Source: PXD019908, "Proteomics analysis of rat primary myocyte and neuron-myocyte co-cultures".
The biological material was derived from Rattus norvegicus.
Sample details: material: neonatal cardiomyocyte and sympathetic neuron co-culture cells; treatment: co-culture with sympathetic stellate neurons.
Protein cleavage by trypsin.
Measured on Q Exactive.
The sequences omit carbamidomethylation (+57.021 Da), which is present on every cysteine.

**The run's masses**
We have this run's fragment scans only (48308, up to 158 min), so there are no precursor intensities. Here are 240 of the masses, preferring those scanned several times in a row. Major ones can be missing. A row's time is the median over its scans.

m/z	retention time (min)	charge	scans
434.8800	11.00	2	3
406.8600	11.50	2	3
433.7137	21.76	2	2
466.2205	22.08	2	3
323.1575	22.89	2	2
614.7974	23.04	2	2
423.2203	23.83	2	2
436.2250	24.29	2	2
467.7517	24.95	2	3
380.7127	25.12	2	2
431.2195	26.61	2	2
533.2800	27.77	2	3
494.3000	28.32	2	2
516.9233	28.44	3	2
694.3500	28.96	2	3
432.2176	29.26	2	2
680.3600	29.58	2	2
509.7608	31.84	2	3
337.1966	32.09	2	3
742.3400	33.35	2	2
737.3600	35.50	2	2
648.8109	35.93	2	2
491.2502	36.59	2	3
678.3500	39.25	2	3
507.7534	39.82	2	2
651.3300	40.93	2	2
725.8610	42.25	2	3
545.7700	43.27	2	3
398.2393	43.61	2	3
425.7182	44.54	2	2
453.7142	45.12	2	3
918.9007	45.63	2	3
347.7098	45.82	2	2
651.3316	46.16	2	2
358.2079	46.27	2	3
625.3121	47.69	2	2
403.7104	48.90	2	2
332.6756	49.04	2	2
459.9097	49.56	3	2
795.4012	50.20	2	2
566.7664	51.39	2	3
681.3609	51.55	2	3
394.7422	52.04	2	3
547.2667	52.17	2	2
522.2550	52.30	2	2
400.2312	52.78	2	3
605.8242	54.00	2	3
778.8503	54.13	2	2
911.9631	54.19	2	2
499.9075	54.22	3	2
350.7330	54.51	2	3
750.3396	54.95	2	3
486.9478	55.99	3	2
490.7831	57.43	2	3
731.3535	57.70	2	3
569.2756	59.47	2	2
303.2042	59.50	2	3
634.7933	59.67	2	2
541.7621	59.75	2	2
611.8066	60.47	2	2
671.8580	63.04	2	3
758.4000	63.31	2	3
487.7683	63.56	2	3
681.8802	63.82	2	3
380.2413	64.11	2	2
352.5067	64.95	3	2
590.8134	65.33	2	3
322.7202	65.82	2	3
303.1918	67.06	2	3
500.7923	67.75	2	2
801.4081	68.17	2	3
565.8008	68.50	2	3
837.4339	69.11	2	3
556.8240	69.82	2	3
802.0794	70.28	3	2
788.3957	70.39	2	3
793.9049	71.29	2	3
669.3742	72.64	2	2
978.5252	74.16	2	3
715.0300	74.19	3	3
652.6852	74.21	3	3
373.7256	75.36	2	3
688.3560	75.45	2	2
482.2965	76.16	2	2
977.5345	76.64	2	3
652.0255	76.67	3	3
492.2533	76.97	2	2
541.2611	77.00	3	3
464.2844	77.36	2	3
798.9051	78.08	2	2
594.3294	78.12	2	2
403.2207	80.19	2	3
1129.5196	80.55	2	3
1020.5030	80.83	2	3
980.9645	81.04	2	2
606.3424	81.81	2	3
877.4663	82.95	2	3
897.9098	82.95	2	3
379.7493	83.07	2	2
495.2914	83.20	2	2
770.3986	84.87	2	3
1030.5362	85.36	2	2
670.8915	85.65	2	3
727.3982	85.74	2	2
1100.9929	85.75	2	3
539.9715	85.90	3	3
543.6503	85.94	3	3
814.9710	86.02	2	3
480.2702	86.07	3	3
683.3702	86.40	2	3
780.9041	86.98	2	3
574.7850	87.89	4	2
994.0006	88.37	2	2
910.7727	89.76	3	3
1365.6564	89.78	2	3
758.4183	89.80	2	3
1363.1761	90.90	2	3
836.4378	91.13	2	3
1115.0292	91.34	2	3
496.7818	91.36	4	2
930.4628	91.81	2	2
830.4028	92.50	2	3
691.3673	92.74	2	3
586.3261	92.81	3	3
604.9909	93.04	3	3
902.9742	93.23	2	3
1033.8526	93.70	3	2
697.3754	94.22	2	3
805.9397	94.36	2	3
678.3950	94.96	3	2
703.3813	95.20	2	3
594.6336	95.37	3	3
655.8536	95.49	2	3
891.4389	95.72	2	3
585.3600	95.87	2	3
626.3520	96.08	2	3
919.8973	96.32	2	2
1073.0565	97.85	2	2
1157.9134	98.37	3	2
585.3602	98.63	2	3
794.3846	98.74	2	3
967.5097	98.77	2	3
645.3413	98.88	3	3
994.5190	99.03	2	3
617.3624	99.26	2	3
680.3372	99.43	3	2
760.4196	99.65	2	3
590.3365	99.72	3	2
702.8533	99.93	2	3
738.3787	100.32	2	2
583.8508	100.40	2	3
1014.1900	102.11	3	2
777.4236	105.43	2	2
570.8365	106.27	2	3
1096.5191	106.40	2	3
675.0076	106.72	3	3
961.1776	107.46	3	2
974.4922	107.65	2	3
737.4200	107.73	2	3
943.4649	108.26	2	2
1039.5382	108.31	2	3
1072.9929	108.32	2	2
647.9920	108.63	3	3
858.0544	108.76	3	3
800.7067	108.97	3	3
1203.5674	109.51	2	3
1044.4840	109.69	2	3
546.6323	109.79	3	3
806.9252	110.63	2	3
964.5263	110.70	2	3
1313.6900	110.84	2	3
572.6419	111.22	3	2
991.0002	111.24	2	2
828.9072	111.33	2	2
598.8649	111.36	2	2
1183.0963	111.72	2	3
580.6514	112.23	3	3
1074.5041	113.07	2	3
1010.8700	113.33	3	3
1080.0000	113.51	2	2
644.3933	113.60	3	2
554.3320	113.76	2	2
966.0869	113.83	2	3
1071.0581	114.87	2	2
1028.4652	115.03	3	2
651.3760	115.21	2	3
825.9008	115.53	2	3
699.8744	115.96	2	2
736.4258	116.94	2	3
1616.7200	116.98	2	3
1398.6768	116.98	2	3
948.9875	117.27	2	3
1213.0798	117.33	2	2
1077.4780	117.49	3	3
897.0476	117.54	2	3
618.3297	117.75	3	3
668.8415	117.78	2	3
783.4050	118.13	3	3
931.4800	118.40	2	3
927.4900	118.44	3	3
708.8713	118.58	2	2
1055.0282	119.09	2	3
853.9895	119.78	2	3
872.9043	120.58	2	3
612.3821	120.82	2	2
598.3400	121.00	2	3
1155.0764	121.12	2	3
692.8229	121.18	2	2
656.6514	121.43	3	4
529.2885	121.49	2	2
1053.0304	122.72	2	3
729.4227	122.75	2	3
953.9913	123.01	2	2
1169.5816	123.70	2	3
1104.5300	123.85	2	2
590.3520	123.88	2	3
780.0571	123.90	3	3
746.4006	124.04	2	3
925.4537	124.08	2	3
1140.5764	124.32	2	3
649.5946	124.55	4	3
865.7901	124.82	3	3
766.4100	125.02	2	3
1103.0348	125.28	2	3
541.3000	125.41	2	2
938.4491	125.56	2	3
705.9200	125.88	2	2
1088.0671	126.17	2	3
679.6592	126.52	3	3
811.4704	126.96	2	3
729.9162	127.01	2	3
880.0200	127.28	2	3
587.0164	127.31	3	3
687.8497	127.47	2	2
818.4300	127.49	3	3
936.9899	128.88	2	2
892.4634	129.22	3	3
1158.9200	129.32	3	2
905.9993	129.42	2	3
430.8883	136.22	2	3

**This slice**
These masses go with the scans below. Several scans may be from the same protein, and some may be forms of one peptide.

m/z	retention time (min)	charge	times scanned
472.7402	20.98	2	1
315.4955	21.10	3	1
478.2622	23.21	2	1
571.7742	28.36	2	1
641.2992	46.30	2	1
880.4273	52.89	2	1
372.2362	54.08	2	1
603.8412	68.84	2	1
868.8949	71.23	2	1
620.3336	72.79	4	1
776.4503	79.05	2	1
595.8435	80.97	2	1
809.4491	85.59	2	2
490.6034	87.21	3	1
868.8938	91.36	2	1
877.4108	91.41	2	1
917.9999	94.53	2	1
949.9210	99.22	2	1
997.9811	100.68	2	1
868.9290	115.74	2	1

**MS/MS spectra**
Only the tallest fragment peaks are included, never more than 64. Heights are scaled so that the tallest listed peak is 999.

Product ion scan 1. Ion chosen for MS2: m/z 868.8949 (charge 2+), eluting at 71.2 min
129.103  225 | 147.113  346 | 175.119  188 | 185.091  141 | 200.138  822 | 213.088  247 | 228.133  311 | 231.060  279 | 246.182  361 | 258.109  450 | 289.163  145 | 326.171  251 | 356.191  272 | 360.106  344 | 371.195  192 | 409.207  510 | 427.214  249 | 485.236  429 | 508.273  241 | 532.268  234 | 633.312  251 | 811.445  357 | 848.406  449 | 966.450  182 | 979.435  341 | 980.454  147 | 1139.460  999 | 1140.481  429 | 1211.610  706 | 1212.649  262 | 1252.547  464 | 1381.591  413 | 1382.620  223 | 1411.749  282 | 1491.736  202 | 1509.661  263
Ranking:
1. NIQEICMSQTGWNR (0.99)
Source protein: Glucose-6-phosphate 1-dehydrogenase (G6pdx, P05370)
Assignments: 175.119 = y1, 200.138 = a2, 228.133 = b2, 258.109 = QE internal, 289.163 = y2, 356.191 = b3, 485.236 = b4, 532.268 = y4, 633.312 = y5, 848.406 = y7, 979.435 = y8, 1139.460 = y9, 1252.547 = y10, 1381.591 = y11, 1509.661 = y12

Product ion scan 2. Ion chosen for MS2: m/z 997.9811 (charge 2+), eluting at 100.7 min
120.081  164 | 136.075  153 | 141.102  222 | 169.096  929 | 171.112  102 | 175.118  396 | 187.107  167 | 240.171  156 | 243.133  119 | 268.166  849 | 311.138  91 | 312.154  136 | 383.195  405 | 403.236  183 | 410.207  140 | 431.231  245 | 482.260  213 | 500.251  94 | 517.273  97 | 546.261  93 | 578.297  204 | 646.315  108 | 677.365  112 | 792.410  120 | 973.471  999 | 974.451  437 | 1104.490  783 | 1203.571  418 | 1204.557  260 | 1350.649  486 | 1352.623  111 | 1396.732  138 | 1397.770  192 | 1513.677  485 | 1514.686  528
Ranking:
1. DVPAVYFVMPTEENIDR (0.99)
Source protein: Sec1 family domain-containing protein 1 (Scfd1, Q62991)
Assignments: 120.081 = imm. F, 136.075 = imm. Y, 141.102 = PA-CO internal, 169.096 = PA internal, 171.112 = AV internal, 175.118 = y1, 187.107 = a2, 268.166 = VPA internal, 311.138 = YF internal, 312.154 = b3, 383.195 = b4, 403.236 = y3, 410.207 = VYF internal, 431.231 = PAVY internal, 482.260 = b5, 500.251 = y4-NH3, 517.273 = y4, 578.297 = PAVYF internal, 646.315 = y5, 677.365 = PAVYFV internal, 973.471 = y8, 1104.490 = y9, 1203.571 = y10, 1350.649 = y11, 1513.677 = y12, 1514.686 = y12+i

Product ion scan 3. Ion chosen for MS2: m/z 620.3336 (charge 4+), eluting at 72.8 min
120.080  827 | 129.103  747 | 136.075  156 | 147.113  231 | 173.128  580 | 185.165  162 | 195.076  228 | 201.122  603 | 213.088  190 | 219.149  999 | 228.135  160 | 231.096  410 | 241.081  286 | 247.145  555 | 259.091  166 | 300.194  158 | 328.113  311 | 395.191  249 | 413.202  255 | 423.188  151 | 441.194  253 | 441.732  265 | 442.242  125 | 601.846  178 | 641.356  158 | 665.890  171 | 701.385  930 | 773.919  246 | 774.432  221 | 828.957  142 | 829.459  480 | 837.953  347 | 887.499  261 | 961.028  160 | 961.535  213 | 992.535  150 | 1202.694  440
Ranking:
1. EESLVFVQTDKPIYKPEQTVK (0.99)
Source protein: Alpha-2-macroglobulin (A2M, Q7SIH1, Bos taurus), a common contaminant
Assignments: 120.080 = imm. F, 129.103 = y1-H2O, 136.075 = imm. Y, 147.113 = y1, 173.128 = SL-CO internal, 201.122 = SL internal, 219.149 = VF-CO internal, 228.135 = VQ internal, 231.096 = a2, 241.081 = b2-H2O, 247.145 = VF internal, 259.091 = b2, 300.194 = SLV internal, 328.113 = b3-H2O, 441.194 = b4-H2O, 601.846 = y10²⁺, 665.890 = y11²⁺, 701.385 = y6, 773.919 = y13²⁺, 828.957 = y14-H2O²⁺, 829.459 = y14-NH3²⁺, 837.953 = y14²⁺, 887.499 = y15²⁺, 961.028 = y16²⁺, 961.535 = y16²⁺+i, 992.535 = y8, 1202.694 = y10

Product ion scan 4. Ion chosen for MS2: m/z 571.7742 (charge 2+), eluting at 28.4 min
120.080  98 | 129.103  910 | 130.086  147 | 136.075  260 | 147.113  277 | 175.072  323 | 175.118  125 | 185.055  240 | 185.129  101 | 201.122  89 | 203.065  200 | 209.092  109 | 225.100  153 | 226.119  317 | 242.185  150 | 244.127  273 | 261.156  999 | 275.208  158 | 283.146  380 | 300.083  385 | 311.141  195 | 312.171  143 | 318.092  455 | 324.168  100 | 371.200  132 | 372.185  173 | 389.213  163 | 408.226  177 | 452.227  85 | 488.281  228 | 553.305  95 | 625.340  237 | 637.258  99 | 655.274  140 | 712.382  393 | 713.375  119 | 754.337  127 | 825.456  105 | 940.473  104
Ranking:
1. DSDLSHVQNK (0.99)
Source protein: Heterogeneous nuclear ribonucleoprotein Q (Syncrip, M0R735)
Assignments: 129.103 = y1-H2O, 130.086 = y1-NH3, 147.113 = y1, 175.072 = a2, 185.055 = b2-H2O, 201.122 = LS internal, 203.065 = b2, 225.100 = SH internal, 244.127 = y2-NH3, 261.156 = y2, 300.083 = b3-H2O, 318.092 = b3, 324.168 = SHV internal, 371.200 = y3-H2O, 372.185 = y3-NH3, 389.213 = y3, 452.227 = SHVQ internal, 488.281 = y4, 625.340 = y5, 637.258 = b6-H2O, 655.274 = b6, 712.382 = y6, 754.337 = b7, 825.456 = y7, 940.473 = y8

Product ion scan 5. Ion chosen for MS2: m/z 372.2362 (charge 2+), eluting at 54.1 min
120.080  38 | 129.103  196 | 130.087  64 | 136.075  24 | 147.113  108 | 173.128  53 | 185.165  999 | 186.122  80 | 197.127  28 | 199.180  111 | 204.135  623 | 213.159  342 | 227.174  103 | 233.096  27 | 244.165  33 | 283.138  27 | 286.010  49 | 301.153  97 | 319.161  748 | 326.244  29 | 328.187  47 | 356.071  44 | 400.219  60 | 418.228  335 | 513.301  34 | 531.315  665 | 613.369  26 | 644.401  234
Ranking:
1. VLLVDGK (0.99)
Source protein: Alpha-2-macroglobulin (A2M, Q7SIH1, Bos taurus), a common contaminant
Assignments: 129.103 = y1-H2O, 130.087 = y1-NH3, 147.113 = y1, 185.165 = a2, 186.122 = y2-H2O, 199.180 = LL-CO internal, 204.135 = y2, 213.159 = b2, 227.174 = LL internal, 301.153 = y3-H2O, 319.161 = y3, 326.244 = b3, 328.187 = LVD internal, 400.219 = y4-H2O, 418.228 = y4, 513.301 = y5-H2O, 531.315 = y5, 644.401 = y6

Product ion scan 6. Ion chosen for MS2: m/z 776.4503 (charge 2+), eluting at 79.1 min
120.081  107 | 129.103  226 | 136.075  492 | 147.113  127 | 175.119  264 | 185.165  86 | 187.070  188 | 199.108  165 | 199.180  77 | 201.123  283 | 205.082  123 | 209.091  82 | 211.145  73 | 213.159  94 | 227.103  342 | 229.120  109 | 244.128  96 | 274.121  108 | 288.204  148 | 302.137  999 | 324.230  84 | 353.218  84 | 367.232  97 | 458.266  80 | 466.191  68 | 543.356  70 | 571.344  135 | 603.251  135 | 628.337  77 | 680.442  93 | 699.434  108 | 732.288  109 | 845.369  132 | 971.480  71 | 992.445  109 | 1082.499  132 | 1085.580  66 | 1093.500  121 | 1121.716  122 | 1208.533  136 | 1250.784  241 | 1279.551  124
Ranking:
1. KDTIIKPLLVEPEG (0.99)
Source protein: Alpha-2-macroglobulin (A2M, Q7SIH1, Bos taurus), a common contaminant
Assignments: 187.070 = y2-H2O, 205.082 = y2, 227.103 = b2-NH3, 244.128 = b2, 302.137 = y3, 324.230 = PLL internal, 458.266 = b4, 571.344 = b5, 699.434 = b6, 1121.716 = b10, 1250.784 = b11

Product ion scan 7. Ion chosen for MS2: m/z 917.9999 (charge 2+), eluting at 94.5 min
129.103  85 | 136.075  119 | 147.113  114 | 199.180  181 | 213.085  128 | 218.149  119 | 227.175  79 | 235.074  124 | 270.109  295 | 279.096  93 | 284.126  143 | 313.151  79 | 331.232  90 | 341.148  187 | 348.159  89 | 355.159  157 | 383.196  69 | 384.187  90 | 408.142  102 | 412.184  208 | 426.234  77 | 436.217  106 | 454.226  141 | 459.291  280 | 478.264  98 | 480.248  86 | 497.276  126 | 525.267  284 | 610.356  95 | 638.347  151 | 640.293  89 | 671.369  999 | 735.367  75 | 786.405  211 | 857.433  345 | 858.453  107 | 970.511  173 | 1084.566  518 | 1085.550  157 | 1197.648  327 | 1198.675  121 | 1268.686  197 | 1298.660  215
Ranking:
1. LLGPDAAINLADPDGALAK (0.99)
Source protein: Dynactin subunit 2 (Dctn2, Q6AYH5)
Assignments: 129.103 = y1-H2O, 147.113 = y1, 199.180 = a2, 213.085 = PD internal, 218.149 = y2, 227.175 = b2, 270.109 = GPD internal, 284.126 = PDA internal, 331.232 = y3, 355.159 = PDAA internal, 454.226 = PDGAL internal, 459.291 = y5, 478.264 = b5-H2O, 525.267 = PDGALA internal, 610.356 = a7, 638.347 = b7, 671.369 = y7, 786.405 = y8, 857.433 = y9, 970.511 = y10, 1084.566 = y11, 1197.648 = y12, 1268.686 = y13

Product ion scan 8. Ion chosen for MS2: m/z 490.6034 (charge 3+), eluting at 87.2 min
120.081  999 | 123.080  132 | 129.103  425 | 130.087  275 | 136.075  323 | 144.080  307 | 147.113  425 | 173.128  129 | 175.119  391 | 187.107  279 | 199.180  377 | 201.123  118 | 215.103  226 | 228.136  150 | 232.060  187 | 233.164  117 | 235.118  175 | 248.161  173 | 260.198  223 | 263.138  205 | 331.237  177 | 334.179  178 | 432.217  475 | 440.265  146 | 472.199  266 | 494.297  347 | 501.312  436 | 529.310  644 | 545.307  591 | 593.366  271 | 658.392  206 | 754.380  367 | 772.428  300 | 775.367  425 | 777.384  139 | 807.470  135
Ranking:
1. VDQEIINIIQER (0.99)
Source protein: NADH dehydrogenase [ubiquinone] 1 beta subcomplex subunit 10 (Ndufb10, A6HCX0)
Assignments: 175.119 = y1, 187.107 = a2, 215.103 = b2, 432.217 = y3, 472.199 = b4, 545.307 = y4, 658.392 = y5, 772.428 = y6

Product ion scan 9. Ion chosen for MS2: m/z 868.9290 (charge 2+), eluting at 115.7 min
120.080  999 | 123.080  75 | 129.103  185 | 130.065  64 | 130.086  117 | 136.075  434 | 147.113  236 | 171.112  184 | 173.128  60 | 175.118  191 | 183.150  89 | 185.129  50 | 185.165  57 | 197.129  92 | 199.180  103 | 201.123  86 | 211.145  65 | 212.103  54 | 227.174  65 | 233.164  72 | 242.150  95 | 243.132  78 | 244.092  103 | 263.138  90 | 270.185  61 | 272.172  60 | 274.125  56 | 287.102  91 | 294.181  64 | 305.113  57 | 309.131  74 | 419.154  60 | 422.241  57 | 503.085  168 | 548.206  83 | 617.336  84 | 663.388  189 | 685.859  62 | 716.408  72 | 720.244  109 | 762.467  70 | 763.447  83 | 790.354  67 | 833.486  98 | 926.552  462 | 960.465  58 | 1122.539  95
Ranking:
1. [Formyl]-EFNEDGALAVLQQFK (0.90)
Source protein: Heterogeneous nuclear ribonucleoprotein Q (Syncrip, M0R735)
Assignments: 120.080 = imm. F, 129.103 = y1-H2O, 130.086 = y1-NH3, 147.113 = y1, 242.150 = GAL internal, 244.092 = DGA internal, 287.102 = b2-H2O, 294.181 = y2, 305.113 = b2, 419.154 = b3, 422.241 = y3, 548.206 = b4, 663.388 = y5, 720.244 = b6, 833.486 = y7

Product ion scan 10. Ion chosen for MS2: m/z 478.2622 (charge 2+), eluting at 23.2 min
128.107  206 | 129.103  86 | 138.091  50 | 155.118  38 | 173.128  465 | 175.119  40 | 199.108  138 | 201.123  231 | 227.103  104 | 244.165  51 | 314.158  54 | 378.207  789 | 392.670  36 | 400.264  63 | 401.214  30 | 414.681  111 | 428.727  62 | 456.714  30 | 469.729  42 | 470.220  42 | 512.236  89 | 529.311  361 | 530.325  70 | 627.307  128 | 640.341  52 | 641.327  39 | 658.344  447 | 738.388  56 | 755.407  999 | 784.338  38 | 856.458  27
Ranking:
1. VTPEERPK (0.99)
Source protein: Glucose-6-phosphate 1-dehydrogenase (G6pdx, P05370)
Assignments: 129.103 = y1-H2O, 173.128 = a2, 199.108 = TP internal, 201.123 = b2, 227.103 = PE internal, 244.165 = y2, 378.207 = y6²⁺, 400.264 = y3, 428.727 = y7²⁺, 529.311 = y4, 640.341 = y5-H2O, 641.327 = y5-NH3, 658.344 = y5, 738.388 = y6-NH3, 755.407 = y6, 856.458 = y7

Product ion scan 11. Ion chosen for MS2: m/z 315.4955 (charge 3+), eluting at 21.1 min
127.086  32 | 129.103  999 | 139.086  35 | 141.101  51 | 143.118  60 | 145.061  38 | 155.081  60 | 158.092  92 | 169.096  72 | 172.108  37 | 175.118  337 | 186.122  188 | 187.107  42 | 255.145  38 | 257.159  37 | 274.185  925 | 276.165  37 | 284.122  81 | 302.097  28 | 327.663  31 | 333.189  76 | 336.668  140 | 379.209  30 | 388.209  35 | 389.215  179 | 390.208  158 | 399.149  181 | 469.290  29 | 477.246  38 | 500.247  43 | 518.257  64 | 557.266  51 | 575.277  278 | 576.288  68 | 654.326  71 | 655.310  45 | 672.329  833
Ranking:
1. SGKPGEDVR (0.90)
Source protein: Succinyl-CoA:3-ketoacid coenzyme A transferase 1, mitochondrial (Oxct1, B2GV06)
Assignments: 127.086 = PG-CO internal, 145.061 = b2, 155.081 = PG internal, 158.092 = y1-NH3, 175.118 = y1, 186.122 = GK internal, 255.145 = b3-H2O, 257.159 = y2-NH3, 274.185 = y2, 284.122 = PGE internal, 302.097 = GED internal, 327.663 = y6-H2O²⁺, 336.668 = y6²⁺, 389.215 = y3, 399.149 = PGED internal, 500.247 = y4-H2O, 518.257 = y4, 557.266 = y5-H2O, 575.277 = y5, 654.326 = y6-H2O, 655.310 = y6-NH3, 672.329 = y6

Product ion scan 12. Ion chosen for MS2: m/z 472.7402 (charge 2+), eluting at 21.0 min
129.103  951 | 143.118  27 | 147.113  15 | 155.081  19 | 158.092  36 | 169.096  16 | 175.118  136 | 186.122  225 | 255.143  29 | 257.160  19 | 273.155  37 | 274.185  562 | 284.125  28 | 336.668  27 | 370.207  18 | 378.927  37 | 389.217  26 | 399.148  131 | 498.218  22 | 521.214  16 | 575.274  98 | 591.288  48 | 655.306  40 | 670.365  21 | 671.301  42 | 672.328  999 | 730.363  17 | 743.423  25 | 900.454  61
Same neutral mass as scan 11, in a different charge state and at about the same time. Shared peaks include scan 11's y1, y2, y3, y5, y6 and y6²⁺.
Ranking:
1. SGKPGEDVR (0.90)
Source protein: Succinyl-CoA:3-ketoacid coenzyme A transferase 1, mitochondrial (Oxct1, B2GV06)
Assignments: 155.081 = PG internal, 158.092 = y1-NH3, 175.118 = y1, 186.122 = GK internal, 255.143 = b3-H2O, 257.160 = y2-NH3, 273.155 = b3, 274.185 = y2, 284.125 = PGE internal, 336.668 = y6²⁺, 370.207 = b4, 389.217 = y3, 399.148 = PGED internal, 498.218 = PGEDV internal, 575.274 = y5, 655.306 = y6-NH3, 671.301 = b7, 672.328 = y6

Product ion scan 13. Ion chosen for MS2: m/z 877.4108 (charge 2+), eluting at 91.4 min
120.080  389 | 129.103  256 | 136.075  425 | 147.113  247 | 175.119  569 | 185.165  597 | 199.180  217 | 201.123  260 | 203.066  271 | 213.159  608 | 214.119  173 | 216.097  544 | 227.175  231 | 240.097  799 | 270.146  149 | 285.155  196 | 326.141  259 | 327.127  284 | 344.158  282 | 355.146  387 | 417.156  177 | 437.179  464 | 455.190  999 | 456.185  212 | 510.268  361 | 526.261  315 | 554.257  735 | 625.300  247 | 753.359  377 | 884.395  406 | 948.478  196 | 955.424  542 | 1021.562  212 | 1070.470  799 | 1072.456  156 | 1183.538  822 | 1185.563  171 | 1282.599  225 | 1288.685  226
Ranking:
1. QQSQVLDAMQDSFTR (0.99)
Source protein: Clusterin (Clu, P05371)
Assignments: 120.080 = imm. F, 175.119 = y1, 185.165 = VL-CO internal, 203.066 = DS internal, 213.159 = VL internal, 216.097 = QS internal, 240.097 = b2-NH3, 326.141 = b3-H2O, 327.127 = b3-NH3, 344.158 = b3, 455.190 = b4-NH3, 510.268 = y4, 554.257 = b5-NH3, 625.300 = y5, 753.359 = y6, 884.395 = y7, 955.424 = y8, 1070.470 = y9, 1183.538 = y10, 1282.599 = y11

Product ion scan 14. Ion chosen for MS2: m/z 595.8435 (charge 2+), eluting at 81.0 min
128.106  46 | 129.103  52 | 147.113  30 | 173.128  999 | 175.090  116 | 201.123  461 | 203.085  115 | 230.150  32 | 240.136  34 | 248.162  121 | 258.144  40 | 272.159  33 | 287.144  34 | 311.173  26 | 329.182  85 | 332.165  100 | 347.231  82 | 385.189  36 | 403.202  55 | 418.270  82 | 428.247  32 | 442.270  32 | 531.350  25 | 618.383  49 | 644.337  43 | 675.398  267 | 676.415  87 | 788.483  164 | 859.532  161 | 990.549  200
Ranking:
1. TVMALGSLAVTK (0.99)
Source protein: Transgelin (Tagln, P31232)
Assignments: 129.103 = y1-H2O, 147.113 = y1, 173.128 = a2, 175.090 = MA-CO internal, 201.123 = b2, 203.085 = MA internal, 230.150 = y2-H2O, 240.136 = LGS-H2O internal, 248.162 = y2, 258.144 = LGS internal, 272.159 = SLA internal, 329.182 = ALGS internal, 332.165 = b3, 347.231 = y3, 385.189 = b4-H2O, 403.202 = b4, 418.270 = y4, 531.350 = y5, 618.383 = y6, 675.398 = y7, 788.483 = y8, 859.532 = y9, 990.549 = y10

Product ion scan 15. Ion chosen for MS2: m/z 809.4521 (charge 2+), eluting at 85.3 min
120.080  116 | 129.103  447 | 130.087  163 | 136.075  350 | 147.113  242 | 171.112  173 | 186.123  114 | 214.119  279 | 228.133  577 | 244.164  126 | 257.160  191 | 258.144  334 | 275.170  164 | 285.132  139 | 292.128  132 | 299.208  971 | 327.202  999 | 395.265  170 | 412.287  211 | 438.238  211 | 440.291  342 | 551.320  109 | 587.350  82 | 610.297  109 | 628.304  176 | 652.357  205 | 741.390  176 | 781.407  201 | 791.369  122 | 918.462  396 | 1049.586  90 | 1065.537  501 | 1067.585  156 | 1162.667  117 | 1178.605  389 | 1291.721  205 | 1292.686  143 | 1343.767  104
Ranking: unidentified

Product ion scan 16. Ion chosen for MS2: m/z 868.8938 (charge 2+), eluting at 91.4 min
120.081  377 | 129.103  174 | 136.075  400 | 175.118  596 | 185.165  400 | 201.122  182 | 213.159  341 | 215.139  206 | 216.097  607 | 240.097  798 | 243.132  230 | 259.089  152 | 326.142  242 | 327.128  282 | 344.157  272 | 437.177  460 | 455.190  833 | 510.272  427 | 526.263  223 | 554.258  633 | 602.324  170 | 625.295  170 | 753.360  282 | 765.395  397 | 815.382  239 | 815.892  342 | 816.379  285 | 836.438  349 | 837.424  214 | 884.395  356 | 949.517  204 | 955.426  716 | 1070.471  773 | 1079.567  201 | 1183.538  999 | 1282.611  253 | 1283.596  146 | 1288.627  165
Against scan 13, this peptide measures about 17.03 Da lighter. The peaks in common include that scan's y4, y5, y6, y7, y8, y9, y10 and y11. Shifted by that mass: scan 13's b3 to 327.128.
Ranking:
1. [Gln->pyro-Glu]-QQSQVLDAMQDSFTR (0.99)
Source protein: Clusterin (Clu, P05371)
Assignments: 120.081 = imm. F, 175.118 = y1, 185.165 = VL-CO internal, 213.159 = VL internal, 216.097 = QS internal, 240.097 = b2, 327.128 = b3, 344.157 = QSQ internal, 437.177 = b4-H2O, 455.190 = b4, 510.272 = y4, 526.263 = a5, 554.258 = b5, 625.295 = y5, 753.360 = y6, 884.395 = y7, 955.426 = y8, 1070.471 = y9, 1183.538 = y10, 1282.611 = y11

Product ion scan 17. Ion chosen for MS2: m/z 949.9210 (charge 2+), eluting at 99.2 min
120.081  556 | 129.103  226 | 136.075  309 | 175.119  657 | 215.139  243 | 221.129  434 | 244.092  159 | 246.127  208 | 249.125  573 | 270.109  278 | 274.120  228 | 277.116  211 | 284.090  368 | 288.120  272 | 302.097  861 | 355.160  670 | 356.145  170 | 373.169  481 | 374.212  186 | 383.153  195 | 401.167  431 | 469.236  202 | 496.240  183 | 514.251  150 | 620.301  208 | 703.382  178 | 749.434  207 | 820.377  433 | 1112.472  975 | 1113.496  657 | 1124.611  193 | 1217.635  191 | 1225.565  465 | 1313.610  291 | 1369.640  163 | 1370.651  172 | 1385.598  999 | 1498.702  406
Ranking:
1. EGDVICIYEAEMQWR (0.99)
Source protein: NADH dehydrogenase [ubiquinone] 1 beta subcomplex subunit 10 (Ndufb10, A6HCX0)
Assignments: 136.075 = imm. Y, 175.119 = y1, 246.127 = IC-CO internal, 274.120 = IC internal, 284.090 = b3-H2O, 302.097 = b3, 373.169 = a4, 383.153 = b4-H2O, 401.167 = b4, 496.240 = b5-H2O, 514.251 = b5, 620.301 = y4, 820.377 = y6, 1112.472 = y8, 1225.565 = y9, 1385.598 = y10

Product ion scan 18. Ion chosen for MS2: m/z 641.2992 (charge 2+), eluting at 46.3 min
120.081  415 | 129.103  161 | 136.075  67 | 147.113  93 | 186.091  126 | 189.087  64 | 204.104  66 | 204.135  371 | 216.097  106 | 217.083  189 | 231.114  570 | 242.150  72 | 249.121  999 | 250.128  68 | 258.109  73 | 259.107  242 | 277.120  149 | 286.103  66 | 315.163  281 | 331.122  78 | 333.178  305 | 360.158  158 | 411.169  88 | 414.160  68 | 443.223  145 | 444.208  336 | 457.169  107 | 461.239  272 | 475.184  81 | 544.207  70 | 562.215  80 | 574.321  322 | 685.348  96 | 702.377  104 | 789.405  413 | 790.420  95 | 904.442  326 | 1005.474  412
Ranking:
1. EFTDSQLQEGK (0.99)
Source protein: Transgelin (Tagln, P31232)
Assignments: 120.081 = imm. F, 129.103 = y1-H2O, 147.113 = y1, 189.087 = TD-CO internal, 204.135 = y2, 216.097 = SQ internal, 217.083 = TD internal, 242.150 = QL internal, 249.121 = a2, 258.109 = QE internal, 259.107 = b2-H2O, 277.120 = b2, 315.163 = y3-H2O, 333.178 = y3, 360.158 = b3-H2O, 443.223 = y4-H2O, 444.208 = y4-NH3, 461.239 = y4, 475.184 = b4-H2O, 562.215 = b5-H2O, 574.321 = y5, 685.348 = y6-NH3, 702.377 = y6, 789.405 = y7, 904.442 = y8, 1005.474 = y9

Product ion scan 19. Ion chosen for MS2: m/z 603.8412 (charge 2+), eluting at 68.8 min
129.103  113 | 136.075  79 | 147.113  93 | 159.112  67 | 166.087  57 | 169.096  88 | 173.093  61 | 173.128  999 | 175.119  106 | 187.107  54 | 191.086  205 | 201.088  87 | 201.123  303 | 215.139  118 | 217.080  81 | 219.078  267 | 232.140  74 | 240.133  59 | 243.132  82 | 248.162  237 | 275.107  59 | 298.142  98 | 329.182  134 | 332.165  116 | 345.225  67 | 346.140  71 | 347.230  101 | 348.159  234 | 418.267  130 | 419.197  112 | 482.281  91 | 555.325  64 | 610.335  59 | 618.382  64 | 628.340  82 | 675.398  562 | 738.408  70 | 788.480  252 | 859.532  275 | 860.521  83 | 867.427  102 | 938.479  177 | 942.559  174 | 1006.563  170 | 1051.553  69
Against scan 14, this peptide measures about 16.00 Da heavier. Recurring here: that scan's y1, y2, y3, y4, y6, y7, y8 and y9. Moved by the same mass: scan 14's b3 to 348.159, b4 to 419.197, y10 to 1006.563.
Ranking:
1. TVM[Oxidation]ALGSLAVTK (0.99)
Source protein: Transgelin (Tagln, P31232)
Assignments: 129.103 = y1-H2O, 147.113 = y1, 173.128 = a2, 191.086 = M[Oxidation]A-CO internal, 201.123 = b2, 219.078 = M[Oxidation]A internal, 248.162 = y2, 329.182 = ALGS internal, 332.165 = M[Oxidation]AL internal, 347.230 = y3, 348.159 = b3, 418.267 = y4, 419.197 = b4, 618.382 = y6, 675.398 = y7, 788.480 = y8, 859.532 = y9, 942.559 = y10-CH4SO, 1006.563 = y10

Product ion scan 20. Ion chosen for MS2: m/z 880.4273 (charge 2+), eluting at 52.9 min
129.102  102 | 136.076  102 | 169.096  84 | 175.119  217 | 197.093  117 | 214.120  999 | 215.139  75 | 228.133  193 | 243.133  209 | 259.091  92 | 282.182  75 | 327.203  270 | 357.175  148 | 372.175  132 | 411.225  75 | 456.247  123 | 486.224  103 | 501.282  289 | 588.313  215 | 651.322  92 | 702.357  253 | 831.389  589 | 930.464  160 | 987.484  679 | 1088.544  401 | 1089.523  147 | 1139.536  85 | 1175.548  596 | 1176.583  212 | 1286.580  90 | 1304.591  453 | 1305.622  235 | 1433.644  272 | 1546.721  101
Ranking:
1. VNLEESTGVENSPTGAR (0.99)
Source protein: Sec1 family domain-containing protein 1 (Scfd1, Q62991)
Assignments: 175.119 = y1, 197.093 = b2-NH3, 214.120 = b2, 215.139 = LE-CO internal, 228.133 = NL internal, 243.133 = LE internal, 259.091 = EE internal, 327.203 = b3, 357.175 = NLE internal, 372.175 = LEE internal, 456.247 = b4, 501.282 = y5, 588.313 = y6, 702.357 = y7, 831.389 = y8, 930.464 = y9, 987.484 = y10, 1088.544 = y11, 1175.548 = y12, 1286.580 = y13-H2O, 1304.591 = y13, 1433.644 = y14, 1546.721 = y15

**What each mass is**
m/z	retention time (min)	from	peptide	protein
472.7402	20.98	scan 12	SGKPGEDVR	Oxct1
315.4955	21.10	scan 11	SGKPGEDVR	Oxct1
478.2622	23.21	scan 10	VTPEERPK	G6pdx
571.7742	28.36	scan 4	DSDLSHVQNK	Syncrip
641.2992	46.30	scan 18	EFTDSQLQEGK	Tagln
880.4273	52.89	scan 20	VNLEESTGVENSPTGAR	Scfd1
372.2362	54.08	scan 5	VLLVDGK	A2M of Bos taurus, a contaminant
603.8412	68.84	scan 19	TVM[Oxidation]ALGSLAVTK	Tagln
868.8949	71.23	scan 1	NIQEICMSQTGWNR	G6pdx
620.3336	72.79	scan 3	EESLVFVQTDKPIYKPEQTVK	A2M of Bos taurus, a contaminant
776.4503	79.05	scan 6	KDTIIKPLLVEPEG	A2M of Bos taurus, a contaminant
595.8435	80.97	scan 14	TVMALGSLAVTK	Tagln
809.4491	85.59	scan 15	not assigned	-
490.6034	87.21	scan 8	VDQEIINIIQER	Ndufb10
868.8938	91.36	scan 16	[Gln->pyro-Glu]-QQSQVLDAMQDSFTR	Clu
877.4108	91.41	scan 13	QQSQVLDAMQDSFTR	Clu
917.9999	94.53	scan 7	LLGPDAAINLADPDGALAK	Dctn2
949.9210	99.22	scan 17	EGDVICIYEAEMQWR	Ndufb10
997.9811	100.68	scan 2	DVPAVYFVMPTEENIDR	Scfd1
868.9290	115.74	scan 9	[Formyl]-EFNEDGALAVLQQFK	Syncrip

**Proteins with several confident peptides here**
- Scans 1 and 10: 2 peptides of Glucose-6-phosphate 1-dehydrogenase (G6pdx, P05370). These scans cover residues 90-97 and 153-166 of its 515 residues.
- Scans 2 and 20: 2 peptides of Sec1 family domain-containing protein 1 (Scfd1, Q62991). These scans cover residues 80-96 and 287-303 of its 637 residues.
- Scans 3, 5 and 6: 3 peptides of Alpha-2-macroglobulin (A2M, Q7SIH1, Bos taurus), a common contaminant. These scans cover residues 125-145, 369-375 and 897-910 of its 1510 residues.
- Scans 4 and 9: 2 peptides of Heterogeneous nuclear ribonucleoprotein Q (Syncrip, M0R735). These scans cover residues 67-91 of its 602 residues.
- Scans 8 and 17: 2 peptides of NADH dehydrogenase [ubiquinone] 1 beta subcomplex subunit 10 (Ndufb10, A6HCX0). These scans cover residues 79-93 and 98-109 of its 176 residues.
- Scans 14, 18 and 19: 2 peptides of Transgelin (Tagln, P31232). These scans cover residues 129-140 and 162-172 of its 201 residues.